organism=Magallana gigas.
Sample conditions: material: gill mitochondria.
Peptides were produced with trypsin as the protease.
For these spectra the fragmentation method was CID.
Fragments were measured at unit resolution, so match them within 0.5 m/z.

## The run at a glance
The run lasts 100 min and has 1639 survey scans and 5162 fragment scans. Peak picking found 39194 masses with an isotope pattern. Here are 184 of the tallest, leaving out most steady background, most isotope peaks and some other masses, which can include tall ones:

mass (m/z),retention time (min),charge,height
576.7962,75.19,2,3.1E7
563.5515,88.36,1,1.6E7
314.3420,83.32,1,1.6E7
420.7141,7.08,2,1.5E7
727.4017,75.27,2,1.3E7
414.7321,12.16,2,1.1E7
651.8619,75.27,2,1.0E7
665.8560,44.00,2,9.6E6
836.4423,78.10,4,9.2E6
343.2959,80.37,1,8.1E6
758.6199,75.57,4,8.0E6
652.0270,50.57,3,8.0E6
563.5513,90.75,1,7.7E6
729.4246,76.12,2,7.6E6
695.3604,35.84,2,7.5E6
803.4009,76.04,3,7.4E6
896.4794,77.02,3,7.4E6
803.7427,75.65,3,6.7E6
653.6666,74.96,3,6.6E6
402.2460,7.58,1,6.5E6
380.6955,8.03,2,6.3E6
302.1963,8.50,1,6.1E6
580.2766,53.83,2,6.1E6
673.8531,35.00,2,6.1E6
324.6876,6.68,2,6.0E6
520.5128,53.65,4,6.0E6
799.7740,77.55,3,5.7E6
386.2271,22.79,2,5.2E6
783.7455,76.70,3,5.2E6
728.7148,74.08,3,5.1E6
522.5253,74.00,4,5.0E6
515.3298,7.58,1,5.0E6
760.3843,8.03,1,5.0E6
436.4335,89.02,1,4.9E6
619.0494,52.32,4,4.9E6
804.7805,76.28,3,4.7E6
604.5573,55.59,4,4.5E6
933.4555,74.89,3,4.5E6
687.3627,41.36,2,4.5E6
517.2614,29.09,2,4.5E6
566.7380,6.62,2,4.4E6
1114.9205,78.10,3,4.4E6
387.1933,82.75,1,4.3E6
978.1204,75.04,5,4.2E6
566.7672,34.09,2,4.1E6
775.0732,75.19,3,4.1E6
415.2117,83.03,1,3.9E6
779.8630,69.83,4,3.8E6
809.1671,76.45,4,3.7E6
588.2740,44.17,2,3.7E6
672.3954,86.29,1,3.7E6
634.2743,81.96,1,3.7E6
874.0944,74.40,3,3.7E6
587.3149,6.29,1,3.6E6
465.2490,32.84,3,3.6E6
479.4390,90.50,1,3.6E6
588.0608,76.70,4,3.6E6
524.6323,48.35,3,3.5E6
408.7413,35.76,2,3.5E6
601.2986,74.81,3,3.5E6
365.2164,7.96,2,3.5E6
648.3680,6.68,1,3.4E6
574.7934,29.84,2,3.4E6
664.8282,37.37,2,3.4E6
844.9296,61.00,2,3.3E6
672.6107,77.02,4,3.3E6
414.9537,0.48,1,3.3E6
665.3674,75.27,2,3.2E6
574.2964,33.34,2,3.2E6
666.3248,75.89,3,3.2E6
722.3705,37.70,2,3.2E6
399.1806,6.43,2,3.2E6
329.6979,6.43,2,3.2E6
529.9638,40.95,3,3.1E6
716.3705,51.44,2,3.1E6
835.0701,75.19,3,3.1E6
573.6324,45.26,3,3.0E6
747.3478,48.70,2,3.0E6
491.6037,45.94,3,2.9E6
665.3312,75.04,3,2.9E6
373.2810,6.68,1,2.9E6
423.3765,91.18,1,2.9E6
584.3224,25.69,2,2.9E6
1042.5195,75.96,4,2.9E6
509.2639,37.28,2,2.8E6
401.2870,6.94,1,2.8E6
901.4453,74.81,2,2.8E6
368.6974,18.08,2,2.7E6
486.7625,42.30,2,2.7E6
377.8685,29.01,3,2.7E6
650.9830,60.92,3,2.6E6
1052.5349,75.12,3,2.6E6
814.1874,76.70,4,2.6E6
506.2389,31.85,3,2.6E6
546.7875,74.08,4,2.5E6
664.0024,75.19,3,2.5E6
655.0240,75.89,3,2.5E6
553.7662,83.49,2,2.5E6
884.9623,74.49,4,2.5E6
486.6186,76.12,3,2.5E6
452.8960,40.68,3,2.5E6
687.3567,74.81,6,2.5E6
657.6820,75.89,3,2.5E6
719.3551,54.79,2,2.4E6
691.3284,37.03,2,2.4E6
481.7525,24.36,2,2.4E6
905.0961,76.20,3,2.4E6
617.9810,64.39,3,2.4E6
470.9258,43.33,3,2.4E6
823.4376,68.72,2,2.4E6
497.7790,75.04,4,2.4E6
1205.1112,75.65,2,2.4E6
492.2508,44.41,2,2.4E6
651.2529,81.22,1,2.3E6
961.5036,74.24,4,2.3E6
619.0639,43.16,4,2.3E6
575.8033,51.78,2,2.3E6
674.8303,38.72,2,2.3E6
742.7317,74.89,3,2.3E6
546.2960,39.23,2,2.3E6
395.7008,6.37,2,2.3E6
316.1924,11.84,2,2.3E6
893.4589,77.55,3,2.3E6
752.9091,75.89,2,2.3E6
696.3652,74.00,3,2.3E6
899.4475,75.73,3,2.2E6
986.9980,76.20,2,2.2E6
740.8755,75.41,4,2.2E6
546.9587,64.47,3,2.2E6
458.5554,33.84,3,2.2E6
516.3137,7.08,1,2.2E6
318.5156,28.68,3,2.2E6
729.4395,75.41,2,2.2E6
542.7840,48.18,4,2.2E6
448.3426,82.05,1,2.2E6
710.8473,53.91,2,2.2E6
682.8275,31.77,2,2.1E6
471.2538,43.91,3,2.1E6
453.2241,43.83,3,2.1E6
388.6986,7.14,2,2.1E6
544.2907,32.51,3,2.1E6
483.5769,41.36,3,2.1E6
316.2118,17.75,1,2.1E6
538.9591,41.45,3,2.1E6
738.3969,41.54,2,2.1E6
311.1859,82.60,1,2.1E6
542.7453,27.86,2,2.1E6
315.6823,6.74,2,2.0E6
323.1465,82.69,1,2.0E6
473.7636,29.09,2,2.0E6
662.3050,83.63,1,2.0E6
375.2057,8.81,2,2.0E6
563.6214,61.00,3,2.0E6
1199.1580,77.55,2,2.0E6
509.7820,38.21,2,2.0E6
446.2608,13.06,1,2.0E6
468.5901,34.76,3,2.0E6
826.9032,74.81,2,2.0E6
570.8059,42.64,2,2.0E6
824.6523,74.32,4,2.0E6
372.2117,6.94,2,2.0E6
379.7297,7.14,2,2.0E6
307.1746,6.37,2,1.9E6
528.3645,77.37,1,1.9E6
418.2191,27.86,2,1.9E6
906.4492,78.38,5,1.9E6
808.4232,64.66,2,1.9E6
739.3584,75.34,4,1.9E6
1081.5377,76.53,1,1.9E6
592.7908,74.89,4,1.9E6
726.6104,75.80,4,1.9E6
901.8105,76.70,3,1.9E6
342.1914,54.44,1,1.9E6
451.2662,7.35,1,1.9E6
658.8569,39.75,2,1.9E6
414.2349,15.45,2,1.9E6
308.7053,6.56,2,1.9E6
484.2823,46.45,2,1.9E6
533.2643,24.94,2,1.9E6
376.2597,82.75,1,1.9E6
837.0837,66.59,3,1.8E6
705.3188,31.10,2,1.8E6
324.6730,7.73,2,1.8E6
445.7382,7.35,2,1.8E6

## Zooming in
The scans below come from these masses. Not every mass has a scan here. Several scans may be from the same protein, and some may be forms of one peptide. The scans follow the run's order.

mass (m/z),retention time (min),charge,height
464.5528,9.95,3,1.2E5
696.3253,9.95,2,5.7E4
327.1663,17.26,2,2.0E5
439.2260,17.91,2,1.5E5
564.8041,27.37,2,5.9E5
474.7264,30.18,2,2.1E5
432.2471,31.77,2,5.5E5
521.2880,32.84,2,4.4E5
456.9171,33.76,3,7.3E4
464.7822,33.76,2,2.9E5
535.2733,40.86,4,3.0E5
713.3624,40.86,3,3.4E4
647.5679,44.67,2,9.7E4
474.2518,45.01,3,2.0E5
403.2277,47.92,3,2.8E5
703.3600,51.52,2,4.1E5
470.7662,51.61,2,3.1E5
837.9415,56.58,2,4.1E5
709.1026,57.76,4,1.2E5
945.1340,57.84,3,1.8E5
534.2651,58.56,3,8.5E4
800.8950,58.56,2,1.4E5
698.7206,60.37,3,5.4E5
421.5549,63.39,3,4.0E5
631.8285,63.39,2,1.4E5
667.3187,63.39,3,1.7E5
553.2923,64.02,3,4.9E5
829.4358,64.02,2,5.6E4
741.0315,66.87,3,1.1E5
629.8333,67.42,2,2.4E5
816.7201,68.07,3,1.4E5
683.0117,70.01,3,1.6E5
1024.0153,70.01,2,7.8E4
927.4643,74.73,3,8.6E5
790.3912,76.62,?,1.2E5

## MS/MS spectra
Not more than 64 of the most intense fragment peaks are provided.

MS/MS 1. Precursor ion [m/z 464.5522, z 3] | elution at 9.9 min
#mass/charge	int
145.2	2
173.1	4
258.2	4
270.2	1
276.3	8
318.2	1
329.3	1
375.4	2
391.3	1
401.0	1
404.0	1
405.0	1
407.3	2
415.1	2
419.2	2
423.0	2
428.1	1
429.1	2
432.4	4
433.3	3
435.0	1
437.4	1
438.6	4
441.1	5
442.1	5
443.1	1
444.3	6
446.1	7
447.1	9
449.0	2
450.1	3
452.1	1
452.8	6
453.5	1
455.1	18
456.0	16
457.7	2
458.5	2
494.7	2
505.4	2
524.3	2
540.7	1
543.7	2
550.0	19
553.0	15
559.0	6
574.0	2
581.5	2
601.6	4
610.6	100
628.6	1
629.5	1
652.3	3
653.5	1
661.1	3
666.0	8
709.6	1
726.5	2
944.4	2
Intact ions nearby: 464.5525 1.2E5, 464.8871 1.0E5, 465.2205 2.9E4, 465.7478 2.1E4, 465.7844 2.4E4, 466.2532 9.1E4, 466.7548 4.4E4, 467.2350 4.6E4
What it could be: {"ATDGGNPPKYDEK": 0.99}
From: Protocadherin Fat 4 (CGI_10011029, K1QB61, Magallana gigas)
Annotation: 173.1 (b(2)), 258.2 (y(2)-H2O), 276.3 (y(2)), 438.6 (y(7)++), 441.1 (y(12)+++), 550.0 (b(11)-H2O++), 553.0 (y(10)++), 559.0 (b(11)++), 610.6 (y(11)++), 661.1 (y(12)++)

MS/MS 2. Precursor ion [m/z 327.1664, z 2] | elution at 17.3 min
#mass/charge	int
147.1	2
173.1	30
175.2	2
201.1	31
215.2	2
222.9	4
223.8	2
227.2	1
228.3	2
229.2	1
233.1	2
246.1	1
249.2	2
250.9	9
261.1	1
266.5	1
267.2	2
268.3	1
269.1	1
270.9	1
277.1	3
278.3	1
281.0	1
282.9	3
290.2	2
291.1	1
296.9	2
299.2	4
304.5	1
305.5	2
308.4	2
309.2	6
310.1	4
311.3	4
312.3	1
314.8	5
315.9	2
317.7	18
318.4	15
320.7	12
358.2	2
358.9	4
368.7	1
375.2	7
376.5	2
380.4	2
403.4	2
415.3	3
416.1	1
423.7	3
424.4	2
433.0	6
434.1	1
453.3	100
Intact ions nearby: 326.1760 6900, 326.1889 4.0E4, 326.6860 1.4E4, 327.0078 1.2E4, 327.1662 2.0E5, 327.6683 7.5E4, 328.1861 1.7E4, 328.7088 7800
What it could be: no confident match

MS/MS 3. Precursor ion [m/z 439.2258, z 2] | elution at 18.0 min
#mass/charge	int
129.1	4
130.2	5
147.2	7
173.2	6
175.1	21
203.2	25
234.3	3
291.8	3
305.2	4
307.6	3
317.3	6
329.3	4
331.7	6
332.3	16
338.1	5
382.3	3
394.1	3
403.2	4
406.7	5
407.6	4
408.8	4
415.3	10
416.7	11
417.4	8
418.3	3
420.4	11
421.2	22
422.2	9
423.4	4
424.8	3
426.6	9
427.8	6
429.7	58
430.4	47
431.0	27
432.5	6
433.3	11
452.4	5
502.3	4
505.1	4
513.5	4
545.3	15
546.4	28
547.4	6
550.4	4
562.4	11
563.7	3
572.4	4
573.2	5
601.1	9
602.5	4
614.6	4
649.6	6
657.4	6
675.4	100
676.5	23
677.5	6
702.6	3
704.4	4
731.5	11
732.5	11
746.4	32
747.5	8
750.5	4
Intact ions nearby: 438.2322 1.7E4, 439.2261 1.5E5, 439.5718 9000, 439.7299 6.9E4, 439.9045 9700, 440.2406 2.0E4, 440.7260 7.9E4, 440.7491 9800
What it could be: {"MAELKASQ": 0.99}
From: Aconitate hydratase, mitochondrial (A0A8W8JSN8, Magallana gigas)
Annotation: 130.2 (y(1)-NH3), 147.2 (y(1)), 175.1 (a(2)), 203.2 (b(2)), 234.3 (y(2)), 305.2 (y(3)), 332.3 (b(3)), 415.3 (y(4)-H2O), 430.4 (precursor-H2O++), 433.3 (y(4)), 546.4 (y(5)), 547.4 (y(5) isotope), 657.4 (y(6)-H2O), 675.4 (y(6)), 676.5 (y(6) isotope), 731.5 (b(7)), 746.4 (y(7)), 747.5 (y(7) isotope)

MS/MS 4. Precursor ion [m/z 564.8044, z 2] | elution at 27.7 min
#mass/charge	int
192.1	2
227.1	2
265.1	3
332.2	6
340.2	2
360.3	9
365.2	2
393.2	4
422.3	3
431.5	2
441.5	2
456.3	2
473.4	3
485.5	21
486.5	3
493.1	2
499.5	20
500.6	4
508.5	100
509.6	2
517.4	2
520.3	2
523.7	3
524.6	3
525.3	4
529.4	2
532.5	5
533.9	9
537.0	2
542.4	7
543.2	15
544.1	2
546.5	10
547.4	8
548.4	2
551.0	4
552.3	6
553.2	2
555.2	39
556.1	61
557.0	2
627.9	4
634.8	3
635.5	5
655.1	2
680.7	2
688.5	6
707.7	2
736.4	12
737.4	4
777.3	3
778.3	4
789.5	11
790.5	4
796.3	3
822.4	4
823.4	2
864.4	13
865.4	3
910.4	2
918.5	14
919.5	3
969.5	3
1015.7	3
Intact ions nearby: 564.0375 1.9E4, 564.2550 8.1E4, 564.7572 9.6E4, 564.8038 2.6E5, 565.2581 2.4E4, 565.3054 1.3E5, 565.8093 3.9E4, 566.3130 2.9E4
What it could be: {"IPETQSLGQR": 0.99}
From: Protocadherin Fat 4 (CGI_10011029, K1QB61, Magallana gigas)
Annotation: 340.2 (b(3)), 360.3 (y(3)), 473.4 (y(4)), 499.5 (y(9)-H2O++), 508.5 (y(9)++), 542.4 (y(5)-H2O), 552.3 (b(5)-NH3), 553.2 (b(5)-NH3 isotope), 556.1 (precursor-H2O++), 688.5 (y(6)), 789.5 (y(7)), 790.5 (y(7) isotope), 918.5 (y(8)), 919.5 (y(8) isotope), 1015.7 (y(9))

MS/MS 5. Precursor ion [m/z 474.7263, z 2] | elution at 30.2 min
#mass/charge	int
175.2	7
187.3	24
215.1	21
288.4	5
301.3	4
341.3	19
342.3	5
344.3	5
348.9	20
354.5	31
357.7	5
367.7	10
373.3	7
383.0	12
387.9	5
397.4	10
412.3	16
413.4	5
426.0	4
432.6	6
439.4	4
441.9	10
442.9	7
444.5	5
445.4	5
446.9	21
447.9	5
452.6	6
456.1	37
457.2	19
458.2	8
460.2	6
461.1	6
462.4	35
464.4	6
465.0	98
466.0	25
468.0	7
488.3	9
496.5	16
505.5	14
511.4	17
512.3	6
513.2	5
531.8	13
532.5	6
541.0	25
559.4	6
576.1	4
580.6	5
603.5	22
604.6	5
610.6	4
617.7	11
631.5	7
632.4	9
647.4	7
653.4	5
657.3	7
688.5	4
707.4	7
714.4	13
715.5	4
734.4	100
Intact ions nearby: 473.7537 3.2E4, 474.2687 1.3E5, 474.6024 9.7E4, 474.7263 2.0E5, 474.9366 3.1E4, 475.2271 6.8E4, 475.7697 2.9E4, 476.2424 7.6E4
What it could be: {"TLMDDPTR": 0.95}
From: Protocadherin Fat 4 (CGI_10011029, K1QB61, Magallana gigas)
Annotation: 175.2 (y(1)), 187.3 (a(2)), 215.1 (b(2)), 367.7 (y(6)++), 373.3 (y(3)), 461.1 (b(4)), 488.3 (y(4)), 576.1 (b(5)), 603.5 (y(5)), 604.6 (y(5) isotope), 734.4 (y(6))

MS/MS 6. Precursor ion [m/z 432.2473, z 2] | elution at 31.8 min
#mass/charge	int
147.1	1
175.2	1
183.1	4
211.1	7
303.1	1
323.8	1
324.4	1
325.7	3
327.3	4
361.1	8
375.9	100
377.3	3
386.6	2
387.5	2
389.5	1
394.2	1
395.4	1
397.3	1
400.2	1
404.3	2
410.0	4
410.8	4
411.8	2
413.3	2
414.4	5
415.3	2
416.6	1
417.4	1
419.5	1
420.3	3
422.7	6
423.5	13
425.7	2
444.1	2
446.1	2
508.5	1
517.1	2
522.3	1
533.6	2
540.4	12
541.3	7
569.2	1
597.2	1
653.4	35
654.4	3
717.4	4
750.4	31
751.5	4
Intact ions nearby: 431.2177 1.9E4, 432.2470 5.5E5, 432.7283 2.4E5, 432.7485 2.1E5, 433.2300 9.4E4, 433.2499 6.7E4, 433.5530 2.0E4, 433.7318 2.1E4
What it could be: {"LPIYTEK": 0.85}
From: Myosin-11 (CGI_10005788, K1QDH9, Magallana gigas)
Annotation: 183.1 (a(2)), 211.1 (b(2)), 327.3 (y(5)++), 375.9 (y(6)++), 377.3 (y(3)), 423.5 (precursor-H2O++), 540.4 (y(4)), 653.4 (y(5)), 654.4 (y(5) isotope), 717.4 (b(6)), 750.4 (y(6)), 751.5 (y(6) isotope)

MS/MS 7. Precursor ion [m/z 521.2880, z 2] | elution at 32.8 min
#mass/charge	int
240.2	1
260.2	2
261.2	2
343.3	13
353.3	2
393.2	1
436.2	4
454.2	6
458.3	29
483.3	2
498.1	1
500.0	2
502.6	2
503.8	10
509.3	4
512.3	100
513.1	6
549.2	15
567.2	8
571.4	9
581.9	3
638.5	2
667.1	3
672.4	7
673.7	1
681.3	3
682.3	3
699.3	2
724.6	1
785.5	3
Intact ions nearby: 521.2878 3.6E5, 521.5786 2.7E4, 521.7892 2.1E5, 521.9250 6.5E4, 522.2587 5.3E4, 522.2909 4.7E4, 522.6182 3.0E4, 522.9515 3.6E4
What it could be: {"QQLTIDPAR": 0.99}
From: Protocadherin Fat 4 (CGI_10011029, K1QB61, Magallana gigas)
Annotation: 343.3 (y(3)), 353.3 (b(3)-NH3), 454.2 (b(4)-NH3), 458.3 (y(4)), 512.3 (precursor-H2O++), 571.4 (y(5)), 672.4 (y(6)), 681.3 (b(6)-H2O), 785.5 (y(7))

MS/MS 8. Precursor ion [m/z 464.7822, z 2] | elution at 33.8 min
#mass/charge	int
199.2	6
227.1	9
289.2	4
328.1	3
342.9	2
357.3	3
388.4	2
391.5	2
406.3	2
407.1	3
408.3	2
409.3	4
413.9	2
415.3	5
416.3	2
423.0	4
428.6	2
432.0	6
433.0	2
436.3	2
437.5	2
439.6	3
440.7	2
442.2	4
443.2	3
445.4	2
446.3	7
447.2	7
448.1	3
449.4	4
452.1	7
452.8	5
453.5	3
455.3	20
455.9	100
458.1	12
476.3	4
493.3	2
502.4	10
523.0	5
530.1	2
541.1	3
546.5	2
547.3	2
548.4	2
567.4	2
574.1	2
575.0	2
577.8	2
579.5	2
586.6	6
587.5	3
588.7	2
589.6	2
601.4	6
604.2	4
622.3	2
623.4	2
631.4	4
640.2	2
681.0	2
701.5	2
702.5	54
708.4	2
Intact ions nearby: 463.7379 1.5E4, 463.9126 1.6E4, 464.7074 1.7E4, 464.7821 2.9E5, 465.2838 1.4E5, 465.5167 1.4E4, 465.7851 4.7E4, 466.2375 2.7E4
What it could be: {"ILTVNVNR": 0.99}
From: Protocadherin Fat 4 (CGI_10011029, K1QB61, Magallana gigas)
Annotation: 199.2 (a(2)), 227.1 (b(2)), 289.2 (y(2)), 328.1 (b(3)), 388.4 (y(3)), 409.3 (b(4)-H2O), 455.9 (precursor-H2O++), 502.4 (y(4)), 601.4 (y(5)), 702.5 (y(6))

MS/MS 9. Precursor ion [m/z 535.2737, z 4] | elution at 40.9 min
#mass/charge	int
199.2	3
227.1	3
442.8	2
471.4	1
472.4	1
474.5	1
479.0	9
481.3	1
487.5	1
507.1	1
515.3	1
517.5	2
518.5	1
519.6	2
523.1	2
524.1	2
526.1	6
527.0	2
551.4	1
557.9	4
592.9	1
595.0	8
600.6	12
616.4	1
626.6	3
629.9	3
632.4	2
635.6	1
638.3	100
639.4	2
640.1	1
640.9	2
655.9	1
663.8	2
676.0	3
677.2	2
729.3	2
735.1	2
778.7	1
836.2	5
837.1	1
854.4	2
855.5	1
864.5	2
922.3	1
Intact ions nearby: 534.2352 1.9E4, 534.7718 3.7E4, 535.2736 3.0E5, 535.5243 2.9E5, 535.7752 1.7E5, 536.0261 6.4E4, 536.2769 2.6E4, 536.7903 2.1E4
What it could be: {"LILQDDDSTTRVEGEYKR": 0.99}
From: Plexin-A4 (A0A8W8LRW1, Magallana gigas)
Annotation: 199.2 (a(2)), 227.1 (b(2)), 442.8 (y(11)+++), 519.6 (y(13)+++), 557.9 (y(14)+++), 600.6 (y(15)+++), 629.9 (b(11)++), 638.3 (y(16)+++), 735.1 (b(13)-H2O++), 836.2 (y(14)++)

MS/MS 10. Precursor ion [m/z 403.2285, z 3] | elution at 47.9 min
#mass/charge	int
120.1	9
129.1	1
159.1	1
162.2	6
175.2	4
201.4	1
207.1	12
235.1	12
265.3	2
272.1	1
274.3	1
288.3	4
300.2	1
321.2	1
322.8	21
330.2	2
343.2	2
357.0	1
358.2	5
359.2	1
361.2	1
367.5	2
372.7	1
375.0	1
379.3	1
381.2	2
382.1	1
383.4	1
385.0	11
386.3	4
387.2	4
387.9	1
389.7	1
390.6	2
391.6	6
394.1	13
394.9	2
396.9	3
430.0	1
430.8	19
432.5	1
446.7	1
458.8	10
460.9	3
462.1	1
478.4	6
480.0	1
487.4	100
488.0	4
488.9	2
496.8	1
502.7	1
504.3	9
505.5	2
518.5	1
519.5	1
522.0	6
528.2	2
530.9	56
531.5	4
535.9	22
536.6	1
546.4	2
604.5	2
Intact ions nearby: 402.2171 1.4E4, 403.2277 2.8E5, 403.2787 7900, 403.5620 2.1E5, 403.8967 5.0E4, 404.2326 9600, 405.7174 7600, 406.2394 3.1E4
What it could be: {"FSLSEDKLIR": 0.99}
From: Plexin-A4 (A0A8W8LRW1, Magallana gigas)
Annotation: 120.1 (imm(F)), 175.2 (y(1)), 207.1 (a(2)), 235.1 (b(2)), 265.3 (y(4)++), 288.3 (y(2)), 322.8 (y(5)++), 330.2 (b(3)-H2O), 430.8 (y(7)++), 460.9 (b(8)++), 487.4 (y(8)++), 530.9 (y(9)++)

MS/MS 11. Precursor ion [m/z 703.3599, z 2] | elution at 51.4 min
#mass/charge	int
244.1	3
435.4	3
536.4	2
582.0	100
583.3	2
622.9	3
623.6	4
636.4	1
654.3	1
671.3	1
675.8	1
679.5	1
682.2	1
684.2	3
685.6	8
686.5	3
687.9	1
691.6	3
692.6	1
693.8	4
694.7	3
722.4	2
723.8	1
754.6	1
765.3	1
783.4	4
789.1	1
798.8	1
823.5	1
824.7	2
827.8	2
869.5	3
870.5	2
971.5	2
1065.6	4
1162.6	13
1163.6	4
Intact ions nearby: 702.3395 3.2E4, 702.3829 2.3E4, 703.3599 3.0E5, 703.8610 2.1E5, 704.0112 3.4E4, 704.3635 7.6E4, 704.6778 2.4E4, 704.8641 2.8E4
What it could be: {"DQPPVFVSTPYR": 0.99}
From: Protocadherin Fat 4 (CGI_10011029, K1QB61, Magallana gigas)
Annotation: 244.1 (b(2)), 435.4 (y(3)), 536.4 (y(4)), 582.0 (y(10)++), 623.6 (y(5)), 684.2 (b(6)), 722.4 (y(6)), 783.4 (b(7)), 869.5 (y(7)), 1065.6 (y(9)), 1162.6 (y(10)), 1163.6 (y(10) isotope)

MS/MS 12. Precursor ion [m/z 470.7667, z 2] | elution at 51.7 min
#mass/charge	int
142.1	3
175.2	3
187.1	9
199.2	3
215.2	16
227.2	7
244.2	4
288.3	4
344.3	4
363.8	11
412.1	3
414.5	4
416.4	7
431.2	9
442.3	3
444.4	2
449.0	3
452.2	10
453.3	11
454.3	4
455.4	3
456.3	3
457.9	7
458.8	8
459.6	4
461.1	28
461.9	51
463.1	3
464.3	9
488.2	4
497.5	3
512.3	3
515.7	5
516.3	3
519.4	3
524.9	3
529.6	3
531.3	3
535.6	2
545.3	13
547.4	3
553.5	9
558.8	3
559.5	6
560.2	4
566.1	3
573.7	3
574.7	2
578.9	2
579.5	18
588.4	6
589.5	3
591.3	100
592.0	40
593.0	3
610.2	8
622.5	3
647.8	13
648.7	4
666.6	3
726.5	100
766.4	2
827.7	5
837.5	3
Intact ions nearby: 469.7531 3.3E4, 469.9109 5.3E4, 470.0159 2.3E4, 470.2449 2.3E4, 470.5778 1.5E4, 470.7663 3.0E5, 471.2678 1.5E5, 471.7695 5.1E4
What it could be: {"LTFYQLR": 0.98}
From: Protocadherin Fat 4 (CGI_10011029, K1QB61, Magallana gigas)
Annotation: 175.2 (y(1)), 187.1 (a(2)), 215.2 (b(2)), 288.3 (y(2)), 344.3 (b(3)-H2O), 363.8 (y(5)++), 416.4 (y(3)), 461.9 (precursor-H2O++), 579.5 (y(4)), 726.5 (y(5)), 766.4 (b(6)), 827.7 (y(6))

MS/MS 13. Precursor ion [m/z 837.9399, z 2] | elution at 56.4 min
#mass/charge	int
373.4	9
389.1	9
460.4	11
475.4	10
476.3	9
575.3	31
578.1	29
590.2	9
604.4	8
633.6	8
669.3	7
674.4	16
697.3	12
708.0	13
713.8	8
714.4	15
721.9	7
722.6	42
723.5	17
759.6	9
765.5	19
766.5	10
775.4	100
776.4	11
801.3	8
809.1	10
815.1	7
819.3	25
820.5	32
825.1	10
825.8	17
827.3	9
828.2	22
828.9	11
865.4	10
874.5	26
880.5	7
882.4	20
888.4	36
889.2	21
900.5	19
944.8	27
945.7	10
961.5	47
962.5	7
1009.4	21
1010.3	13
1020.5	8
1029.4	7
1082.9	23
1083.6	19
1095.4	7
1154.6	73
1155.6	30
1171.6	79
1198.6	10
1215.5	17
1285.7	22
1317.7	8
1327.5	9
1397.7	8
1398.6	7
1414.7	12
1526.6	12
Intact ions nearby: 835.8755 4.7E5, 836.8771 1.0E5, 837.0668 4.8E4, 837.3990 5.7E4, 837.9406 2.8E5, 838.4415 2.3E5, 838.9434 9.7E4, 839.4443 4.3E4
What it could be: {"FIENPISVTVDQNAK": 0.99}
From: a variant or close relative of Protocadherin Fat 4 (CGI_10011029, K1QB61, Magallana gigas)
Annotation: 460.4 (y(4)), 575.3 (y(5)), 674.4 (y(6)), 697.3 (b(6)-NH3), 708.0 (y(13)++), 714.4 (b(6)), 775.4 (y(7)), 776.4 (y(7) isotope), 828.9 (precursor-H2O++), 874.5 (y(8)), 882.4 (b(8)-H2O), 900.5 (b(8)), 961.5 (y(9)), 962.5 (y(9) isotope), 1083.6 (b(10)-NH3), 1154.6 (y(11)-NH3), 1155.6 (y(11)-NH3 isotope), 1171.6 (y(11)), 1198.6 (b(11)-NH3), 1285.7 (y(12)), 1397.7 (y(13)-NH3), 1398.6 (y(13)-NH3 isotope), 1414.7 (y(13))

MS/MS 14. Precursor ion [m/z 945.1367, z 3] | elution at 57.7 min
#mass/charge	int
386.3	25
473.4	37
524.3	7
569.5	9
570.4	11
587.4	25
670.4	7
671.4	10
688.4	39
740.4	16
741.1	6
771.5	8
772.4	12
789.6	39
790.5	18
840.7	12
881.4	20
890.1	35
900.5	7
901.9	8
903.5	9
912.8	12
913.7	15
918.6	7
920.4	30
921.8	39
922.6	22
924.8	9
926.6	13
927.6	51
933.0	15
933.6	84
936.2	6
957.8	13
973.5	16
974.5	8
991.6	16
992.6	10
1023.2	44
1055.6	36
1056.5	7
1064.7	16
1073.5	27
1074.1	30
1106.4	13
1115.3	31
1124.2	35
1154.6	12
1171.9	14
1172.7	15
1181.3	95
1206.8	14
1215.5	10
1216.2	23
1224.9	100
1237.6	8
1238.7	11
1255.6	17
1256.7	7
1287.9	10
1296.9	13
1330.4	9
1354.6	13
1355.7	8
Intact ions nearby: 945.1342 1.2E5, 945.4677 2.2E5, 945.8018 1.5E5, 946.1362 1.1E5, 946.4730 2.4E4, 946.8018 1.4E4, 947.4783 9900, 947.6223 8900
What it could be: {"IQAVDADDKVPNNVVTYAMTTNSPNR": 0.90}
From: Protocadherin Fat 4 (CGI_10011029, K1QB61, Magallana gigas)
Annotation: 386.3 (y(3)), 473.4 (y(4)), 570.4 (y(5)-NH3 or a(6)), 587.4 (y(5)), 670.4 (y(6)-H2O), 671.4 (y(6)-NH3), 688.4 (y(6)), 740.4 (b(14)++ or y(20)-H2O+++), 771.5 (y(7)-H2O), 772.4 (y(7)-NH3), 789.6 (y(7)), 790.5 (y(7) isotope), 840.7 (b(16)++), 890.1 (y(16)++), 903.5 (y(8)-NH3), 920.4 (y(8)), 921.8 (b(17)++), 957.8 (b(18)++), 973.5 (y(9)-H2O), 991.6 (y(9)), 992.6 (y(9) isotope), 1023.2 (b(19)++), 1055.6 (b(10)), 1056.5 (b(10) isotope), 1064.7 (b(20)-H2O++), 1115.3 (b(21)-H2O++), 1124.2 (b(21)++), 1154.6 (y(10)), 1181.3 (b(22)++), 1224.9 (b(23)++), 1237.6 (y(11)-H2O), 1238.7 (a(12) or y(11)-NH3), 1255.6 (y(11)), 1256.7 (y(11) isotope), 1296.9 (y(24)++), 1330.4 (b(25)++), 1354.6 (y(12)), 1355.7 (y(12) isotope)

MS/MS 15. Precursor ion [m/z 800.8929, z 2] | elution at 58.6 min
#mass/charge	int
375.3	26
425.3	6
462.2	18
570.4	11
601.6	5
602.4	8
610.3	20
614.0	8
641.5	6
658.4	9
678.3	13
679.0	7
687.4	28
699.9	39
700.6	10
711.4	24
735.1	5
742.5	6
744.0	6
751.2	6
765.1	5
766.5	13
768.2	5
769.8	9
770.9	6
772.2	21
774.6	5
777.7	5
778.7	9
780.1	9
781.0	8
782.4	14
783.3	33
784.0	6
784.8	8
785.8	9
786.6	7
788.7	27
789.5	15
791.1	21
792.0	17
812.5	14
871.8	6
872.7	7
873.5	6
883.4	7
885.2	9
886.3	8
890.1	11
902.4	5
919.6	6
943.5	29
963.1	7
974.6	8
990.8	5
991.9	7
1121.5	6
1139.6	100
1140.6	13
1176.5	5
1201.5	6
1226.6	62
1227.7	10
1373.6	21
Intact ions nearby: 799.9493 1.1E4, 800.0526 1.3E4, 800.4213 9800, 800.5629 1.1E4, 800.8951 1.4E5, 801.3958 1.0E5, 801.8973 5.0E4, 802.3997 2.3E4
What it could be: {"NLFSPVMTTGQYSR": 0.99}
From: Protocadherin Fat 4 (CGI_10011029, K1QB61, Magallana gigas)
Annotation: 375.3 (b(3)), 425.3 (y(3)), 462.2 (b(4)), 570.4 (y(10)++), 610.3 (y(5)), 614.0 (y(11)++), 641.5 (b(6)-NH3), 658.4 (b(6)), 687.4 (y(12)++), 711.4 (y(6)), 744.0 (y(13)++), 812.5 (y(7)), 943.5 (y(8)), 974.6 (b(9)-NH3), 1121.5 (y(10)-H2O), 1139.6 (y(10)), 1140.6 (y(10) isotope), 1176.5 (b(11)), 1226.6 (y(11)), 1227.7 (y(11) isotope), 1373.6 (y(12))

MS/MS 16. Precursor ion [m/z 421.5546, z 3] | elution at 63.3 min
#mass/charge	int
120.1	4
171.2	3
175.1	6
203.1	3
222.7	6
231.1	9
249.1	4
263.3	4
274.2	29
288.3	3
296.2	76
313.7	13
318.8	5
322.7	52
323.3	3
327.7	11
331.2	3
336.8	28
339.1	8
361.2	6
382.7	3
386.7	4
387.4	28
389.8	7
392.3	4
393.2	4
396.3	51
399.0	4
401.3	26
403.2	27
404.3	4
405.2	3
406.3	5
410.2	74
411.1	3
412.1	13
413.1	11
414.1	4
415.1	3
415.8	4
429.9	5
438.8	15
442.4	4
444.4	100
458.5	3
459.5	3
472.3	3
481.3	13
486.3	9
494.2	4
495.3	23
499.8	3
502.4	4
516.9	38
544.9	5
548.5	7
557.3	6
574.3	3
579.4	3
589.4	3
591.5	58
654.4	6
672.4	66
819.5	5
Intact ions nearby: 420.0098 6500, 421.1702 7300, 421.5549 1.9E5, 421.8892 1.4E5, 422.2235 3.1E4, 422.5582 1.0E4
What it could be: {"DDDRGLFGLVR": 0.99}
From: Protocadherin Fat 4 (CGI_10011029, K1QB61, Magallana gigas)
Annotation: 120.1 (imm(F)), 175.1 (y(1)), 203.1 (a(2)), 231.1 (b(2)), 274.2 (y(2)), 296.2 (y(5)++), 327.7 (b(6)-H2O++), 336.8 (b(6)++), 387.4 (y(3)), 401.3 (b(7)-H2O++), 410.2 (b(7)++), 438.8 (b(8)++), 444.4 (y(4)), 486.3 (b(9)-H2O++), 495.3 (b(9)++), 502.4 (b(4)), 516.9 (y(9)++), 544.9 (b(10)++), 591.5 (y(5)), 654.4 (b(6)-H2O), 672.4 (b(6)), 819.5 (b(7))

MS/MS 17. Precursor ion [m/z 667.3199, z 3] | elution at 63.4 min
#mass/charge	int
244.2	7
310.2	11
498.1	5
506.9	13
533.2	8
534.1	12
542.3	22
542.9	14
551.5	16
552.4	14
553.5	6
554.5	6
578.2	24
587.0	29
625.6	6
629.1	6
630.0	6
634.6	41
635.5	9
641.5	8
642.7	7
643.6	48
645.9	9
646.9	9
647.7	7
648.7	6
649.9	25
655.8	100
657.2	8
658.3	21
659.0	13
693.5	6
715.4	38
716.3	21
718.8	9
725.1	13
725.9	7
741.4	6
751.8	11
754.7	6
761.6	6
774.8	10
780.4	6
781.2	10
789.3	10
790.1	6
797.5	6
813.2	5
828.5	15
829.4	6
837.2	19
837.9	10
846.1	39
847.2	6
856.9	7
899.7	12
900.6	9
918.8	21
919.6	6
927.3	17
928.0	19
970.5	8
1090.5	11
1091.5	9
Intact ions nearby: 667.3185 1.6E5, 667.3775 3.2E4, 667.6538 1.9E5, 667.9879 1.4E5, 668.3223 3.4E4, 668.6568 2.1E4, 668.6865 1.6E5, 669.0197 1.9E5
What it could be: {"QHADDFNTTAALYELYK": 0.99}
From: Plexin-A4 (A0A8W8LRW1, Magallana gigas)
Annotation: 310.2 (y(2)), 506.9 (b(9)-H2O++), 542.3 (b(10)-H2O++), 551.5 (b(10)++), 587.0 (y(10)++ or b(11)++), 634.6 (b(12)-H2O++), 643.6 (b(12)++), 715.4 (y(5)), 716.3 (y(5) isotope), 725.1 (b(13)++), 774.8 (y(13)++), 780.4 (b(14)-H2O++), 789.3 (b(14)++), 828.5 (y(6) or b(7)), 837.2 (b(15)-H2O++), 846.1 (b(15)++), 899.7 (y(7)), 900.6 (y(7) isotope), 970.5 (y(8))

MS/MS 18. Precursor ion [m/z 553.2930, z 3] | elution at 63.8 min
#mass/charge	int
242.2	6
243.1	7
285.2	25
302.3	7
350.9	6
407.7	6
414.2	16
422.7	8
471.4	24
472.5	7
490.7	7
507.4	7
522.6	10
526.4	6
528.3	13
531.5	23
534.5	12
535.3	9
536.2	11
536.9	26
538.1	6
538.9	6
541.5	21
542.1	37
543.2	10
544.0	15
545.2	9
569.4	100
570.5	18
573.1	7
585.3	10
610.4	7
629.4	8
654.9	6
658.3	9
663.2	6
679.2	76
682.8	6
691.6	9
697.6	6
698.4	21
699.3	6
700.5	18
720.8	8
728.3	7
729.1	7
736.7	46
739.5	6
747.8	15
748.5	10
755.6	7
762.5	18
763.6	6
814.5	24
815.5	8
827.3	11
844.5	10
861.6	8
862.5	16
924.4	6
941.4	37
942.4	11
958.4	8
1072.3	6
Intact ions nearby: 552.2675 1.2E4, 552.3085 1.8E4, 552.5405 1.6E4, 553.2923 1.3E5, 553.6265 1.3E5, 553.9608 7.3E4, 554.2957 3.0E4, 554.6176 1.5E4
What it could be: {"WDGKDIENMPVLIK": 0.99}
From: Aconitate hydratase, mitochondrial (A0A8W8JSN8, Magallana gigas)
Annotation: 242.2 (y(2)-H2O), 243.1 (y(2)-NH3), 285.2 (y(5)++ or b(2)-NH3), 302.3 (b(2)), 350.9 (y(6)++), 407.7 (y(7)++), 422.7 (b(7)++), 545.2 (b(9)++), 569.4 (y(5)), 570.5 (y(5) isotope), 679.2 (y(12)++), 698.4 (b(6)-NH3), 699.3 (b(6)-NH3 isotope), 700.5 (y(6)), 736.7 (y(13)++), 814.5 (y(7)), 815.5 (y(7) isotope), 844.5 (b(7)), 958.4 (b(8))

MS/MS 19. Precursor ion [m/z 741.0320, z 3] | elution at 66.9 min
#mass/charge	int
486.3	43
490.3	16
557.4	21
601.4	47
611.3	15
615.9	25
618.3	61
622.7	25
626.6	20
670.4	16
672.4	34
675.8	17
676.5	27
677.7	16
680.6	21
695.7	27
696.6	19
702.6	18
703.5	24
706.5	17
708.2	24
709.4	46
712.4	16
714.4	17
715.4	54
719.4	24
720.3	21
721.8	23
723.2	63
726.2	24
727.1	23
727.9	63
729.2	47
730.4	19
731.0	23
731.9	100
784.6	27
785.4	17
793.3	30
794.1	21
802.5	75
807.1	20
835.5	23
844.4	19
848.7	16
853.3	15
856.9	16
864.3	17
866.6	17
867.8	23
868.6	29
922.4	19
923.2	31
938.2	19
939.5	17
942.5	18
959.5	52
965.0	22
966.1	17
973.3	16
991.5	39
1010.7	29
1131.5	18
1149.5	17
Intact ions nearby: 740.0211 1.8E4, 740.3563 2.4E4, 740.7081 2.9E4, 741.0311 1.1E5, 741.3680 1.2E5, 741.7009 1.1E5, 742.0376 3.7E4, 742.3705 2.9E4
What it could be: {"FTQLQPYIASIDENDPVDR": 0.99}
From: Protocadherin Fat 4 (CGI_10011029, K1QB61, Magallana gigas)
Annotation: 486.3 (y(4)), 490.3 (b(4)), 601.4 (y(5)), 615.9 (y(11)++), 618.3 (b(5)), 672.4 (y(12)++), 680.6 (b(12)-H2O++), 715.4 (y(6) or b(6)), 802.5 (y(14)++), 844.4 (y(7)), 866.6 (y(15)++), 868.6 (b(15)++), 923.2 (y(16)++), 959.5 (y(8)), 991.5 (b(8))

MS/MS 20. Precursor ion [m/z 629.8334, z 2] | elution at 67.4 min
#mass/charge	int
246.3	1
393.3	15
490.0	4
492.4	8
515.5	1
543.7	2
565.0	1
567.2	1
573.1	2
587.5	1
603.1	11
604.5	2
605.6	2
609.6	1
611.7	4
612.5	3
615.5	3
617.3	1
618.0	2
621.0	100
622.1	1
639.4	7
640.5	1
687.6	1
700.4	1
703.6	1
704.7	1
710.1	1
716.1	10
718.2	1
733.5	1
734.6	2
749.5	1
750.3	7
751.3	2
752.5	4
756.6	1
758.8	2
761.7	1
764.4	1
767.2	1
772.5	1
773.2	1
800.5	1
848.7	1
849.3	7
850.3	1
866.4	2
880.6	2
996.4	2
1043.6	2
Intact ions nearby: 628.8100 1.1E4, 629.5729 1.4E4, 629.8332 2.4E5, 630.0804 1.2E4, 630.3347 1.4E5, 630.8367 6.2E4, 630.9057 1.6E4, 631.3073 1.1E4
What it could be: {"QSYQLFVFAR": 0.99}
From: Protocadherin Fat 4 (CGI_10011029, K1QB61, Magallana gigas)
Annotation: 393.3 (y(3)), 492.4 (y(4)), 621.0 (precursor-H2O++), 639.4 (y(5)), 640.5 (y(5) isotope), 750.3 (b(6)-NH3), 751.3 (b(6)-NH3 isotope), 752.5 (y(6)), 849.3 (b(7)-NH3), 850.3 (b(7)-NH3 isotope)

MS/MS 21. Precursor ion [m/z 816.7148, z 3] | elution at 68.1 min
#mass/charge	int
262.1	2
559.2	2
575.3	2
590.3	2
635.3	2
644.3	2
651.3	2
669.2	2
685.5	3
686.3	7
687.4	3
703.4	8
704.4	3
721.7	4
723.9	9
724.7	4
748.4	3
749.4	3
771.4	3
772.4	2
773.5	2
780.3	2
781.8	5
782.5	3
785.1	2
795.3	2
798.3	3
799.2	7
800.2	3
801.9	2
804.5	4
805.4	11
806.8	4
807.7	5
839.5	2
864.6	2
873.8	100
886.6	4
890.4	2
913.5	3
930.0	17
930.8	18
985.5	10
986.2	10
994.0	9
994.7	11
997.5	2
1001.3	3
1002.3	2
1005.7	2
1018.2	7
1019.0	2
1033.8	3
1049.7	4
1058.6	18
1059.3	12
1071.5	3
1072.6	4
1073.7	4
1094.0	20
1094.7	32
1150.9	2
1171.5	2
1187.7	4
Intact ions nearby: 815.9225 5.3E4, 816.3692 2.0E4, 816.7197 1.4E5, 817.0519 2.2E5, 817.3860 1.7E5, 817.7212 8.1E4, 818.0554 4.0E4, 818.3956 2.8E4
What it could be: {"FNAEQLPSDFKLGDDAEYGGFK": 0.99}
From: protein-tyrosine-phosphatase (A0A8W8NZ04, Magallana gigas)
Annotation: 262.1 (b(2)), 590.3 (b(5)), 685.5 (b(6)-H2O), 703.4 (b(6)), 704.4 (b(6) isotope), 723.9 (y(13)++), 771.4 (y(7)), 839.5 (b(15)++), 873.8 (y(16)++), 886.6 (y(8)), 930.0 (y(17)++), 994.0 (y(18)++), 1058.6 (y(10)), 1094.0 (y(20)++), 1171.5 (y(11))

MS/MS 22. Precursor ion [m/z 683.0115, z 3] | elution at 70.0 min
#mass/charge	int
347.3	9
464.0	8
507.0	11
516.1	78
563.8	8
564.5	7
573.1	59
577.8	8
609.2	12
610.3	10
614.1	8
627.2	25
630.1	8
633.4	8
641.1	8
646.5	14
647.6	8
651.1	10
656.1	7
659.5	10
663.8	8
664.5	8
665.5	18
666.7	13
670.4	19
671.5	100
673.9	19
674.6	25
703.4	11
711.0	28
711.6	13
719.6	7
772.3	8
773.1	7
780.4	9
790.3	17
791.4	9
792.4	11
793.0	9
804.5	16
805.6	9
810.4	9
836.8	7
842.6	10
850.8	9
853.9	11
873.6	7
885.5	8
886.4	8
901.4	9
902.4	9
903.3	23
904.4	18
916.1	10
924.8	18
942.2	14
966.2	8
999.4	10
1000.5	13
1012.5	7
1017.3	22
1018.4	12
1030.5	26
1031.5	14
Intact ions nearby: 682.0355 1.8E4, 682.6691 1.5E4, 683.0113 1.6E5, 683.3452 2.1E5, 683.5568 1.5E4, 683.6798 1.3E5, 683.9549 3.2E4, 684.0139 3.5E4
What it could be: {"AQTYYYINPETGWITVK": 0.99}
From: Protocadherin Fat 4 (CGI_10011029, K1QB61, Magallana gigas)
Annotation: 464.0 (b(4)), 516.1 (y(9)++), 573.1 (y(10)++), 609.2 (b(5)-H2O), 627.2 (b(5)), 646.5 (y(5)), 663.8 (b(11)-H2O++), 703.4 (y(6)), 711.0 (y(12)++), 772.3 (b(6)-H2O), 790.3 (b(6)), 791.4 (b(6) isotope), 792.4 (y(13)++), 804.5 (y(7)), 805.6 (y(7) isotope), 850.8 (b(14)++), 901.4 (b(15)++), 903.3 (b(7)), 999.4 (b(8)-H2O), 1012.5 (y(9)-H2O), 1017.3 (b(8)), 1018.4 (b(8) isotope), 1030.5 (y(9)), 1031.5 (y(9) isotope)

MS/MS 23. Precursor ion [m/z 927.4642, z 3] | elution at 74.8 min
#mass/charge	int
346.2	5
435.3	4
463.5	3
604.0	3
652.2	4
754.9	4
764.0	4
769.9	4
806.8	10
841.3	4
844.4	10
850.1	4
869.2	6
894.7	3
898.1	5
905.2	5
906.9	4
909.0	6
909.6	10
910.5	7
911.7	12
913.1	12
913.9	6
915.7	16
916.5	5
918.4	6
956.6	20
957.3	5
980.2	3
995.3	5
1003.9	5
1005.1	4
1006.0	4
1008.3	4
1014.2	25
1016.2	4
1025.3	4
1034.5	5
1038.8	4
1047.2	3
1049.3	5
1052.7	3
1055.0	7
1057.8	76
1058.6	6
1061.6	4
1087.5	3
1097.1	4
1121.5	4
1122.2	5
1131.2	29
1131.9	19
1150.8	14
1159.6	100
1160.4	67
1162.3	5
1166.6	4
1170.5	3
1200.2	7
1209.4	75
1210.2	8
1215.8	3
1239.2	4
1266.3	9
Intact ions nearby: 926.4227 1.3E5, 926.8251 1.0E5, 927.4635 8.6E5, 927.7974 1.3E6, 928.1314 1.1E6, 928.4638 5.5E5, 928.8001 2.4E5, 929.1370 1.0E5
What it could be: {"YSIVGFSDSPDYFKIDENTGVISVK": 0.90}
From: Protocadherin Fat 4 (CGI_10011029, K1QB61, Magallana gigas)
Annotation: 346.2 (b(3)-H2O), 806.8 (y(14)++ or y(22)+++), 844.4 (y(23)+++), 913.1 (y(16)++), 956.6 (y(17)++ or b(9)), 1014.2 (y(18)++), 1057.8 (y(19)++), 1061.6 (y(10)), 1131.2 (y(20)++), 1150.8 (y(21)-H2O++), 1159.6 (y(21)++), 1209.4 (y(22)++)

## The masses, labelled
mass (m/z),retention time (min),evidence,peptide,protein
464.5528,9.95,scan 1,ATDGGNPPKYDEK,Protocadherin Fat 4 (K1QB61)
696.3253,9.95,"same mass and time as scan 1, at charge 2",ATDGGNPPKYDEK,Protocadherin Fat 4 (K1QB61)
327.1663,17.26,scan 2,not assigned,-
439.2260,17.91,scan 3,MAELKASQ,"Aconitate hydratase, mitochondrial (A0A8W8JSN8)"
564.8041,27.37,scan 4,IPETQSLGQR,Protocadherin Fat 4 (K1QB61)
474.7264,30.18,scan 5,TLMDDPTR,Protocadherin Fat 4 (K1QB61)
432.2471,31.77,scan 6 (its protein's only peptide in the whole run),LPIYTEK,Myosin-11 (K1QDH9) (rests on one peptide)
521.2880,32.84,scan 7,QQLTIDPAR,Protocadherin Fat 4 (K1QB61)
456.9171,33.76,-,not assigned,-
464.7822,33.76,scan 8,ILTVNVNR,Protocadherin Fat 4 (K1QB61)
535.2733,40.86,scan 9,LILQDDDSTTRVEGEYKR,Plexin-A4 (A0A8W8LRW1)
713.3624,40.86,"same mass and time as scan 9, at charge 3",LILQDDDSTTRVEGEYKR,Plexin-A4 (A0A8W8LRW1)
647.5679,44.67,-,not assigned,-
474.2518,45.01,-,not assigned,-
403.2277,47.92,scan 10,FSLSEDKLIR,Plexin-A4 (A0A8W8LRW1)
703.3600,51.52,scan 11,DQPPVFVSTPYR,Protocadherin Fat 4 (K1QB61)
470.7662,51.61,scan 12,LTFYQLR,Protocadherin Fat 4 (K1QB61)
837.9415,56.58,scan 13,FIENPISVTVDQNAK,a variant or close relative of Protocadherin Fat 4 (K1QB61)
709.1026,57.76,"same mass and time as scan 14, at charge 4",IQAVDADDKVPNNVVTYAMTTNSPNR,Protocadherin Fat 4 (K1QB61)
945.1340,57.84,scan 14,IQAVDADDKVPNNVVTYAMTTNSPNR,Protocadherin Fat 4 (K1QB61)
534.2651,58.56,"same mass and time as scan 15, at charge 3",NLFSPVMTTGQYSR,Protocadherin Fat 4 (K1QB61)
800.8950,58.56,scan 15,NLFSPVMTTGQYSR,Protocadherin Fat 4 (K1QB61)
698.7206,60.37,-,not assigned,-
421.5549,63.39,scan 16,DDDRGLFGLVR,Protocadherin Fat 4 (K1QB61)
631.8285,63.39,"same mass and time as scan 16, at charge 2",DDDRGLFGLVR,Protocadherin Fat 4 (K1QB61)
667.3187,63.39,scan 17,QHADDFNTTAALYELYK,Plexin-A4 (A0A8W8LRW1)
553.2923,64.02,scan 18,WDGKDIENMPVLIK,"Aconitate hydratase, mitochondrial (A0A8W8JSN8)"
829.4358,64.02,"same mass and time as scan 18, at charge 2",WDGKDIENMPVLIK,"Aconitate hydratase, mitochondrial (A0A8W8JSN8)"
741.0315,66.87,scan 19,FTQLQPYIASIDENDPVDR,Protocadherin Fat 4 (K1QB61)
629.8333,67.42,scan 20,QSYQLFVFAR,Protocadherin Fat 4 (K1QB61)
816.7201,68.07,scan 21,FNAEQLPSDFKLGDDAEYGGFK,protein-tyrosine-phosphatase (A0A8W8NZ04)
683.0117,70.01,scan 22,AQTYYYINPETGWITVK,Protocadherin Fat 4 (K1QB61)
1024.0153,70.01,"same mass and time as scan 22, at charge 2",AQTYYYINPETGWITVK,Protocadherin Fat 4 (K1QB61)
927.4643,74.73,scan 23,YSIVGFSDSPDYFKIDENTGVISVK,Protocadherin Fat 4 (K1QB61)
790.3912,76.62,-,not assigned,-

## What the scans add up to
- Scans 1, 4, 5, 7, 8, 11, 12, 13, 14, 15, 16, 19, 20, 22 and 23: 15 peptides of Protocadherin Fat 4 (CGI_10011029, K1QB61, Magallana gigas) or of its close relatives.
- Scans 3 and 18: 2 peptides of Aconitate hydratase, mitochondrial (A0A8W8JSN8, Magallana gigas). These scans cover residues 575-588 and 776-783 of its 783 residues.
- Scans 9, 10 and 17: 3 peptides of Plexin-A4 (A0A8W8LRW1, Magallana gigas). These scans cover residues 1427-1436, 1517-1534 and 1798-1814 of its 1855 residues.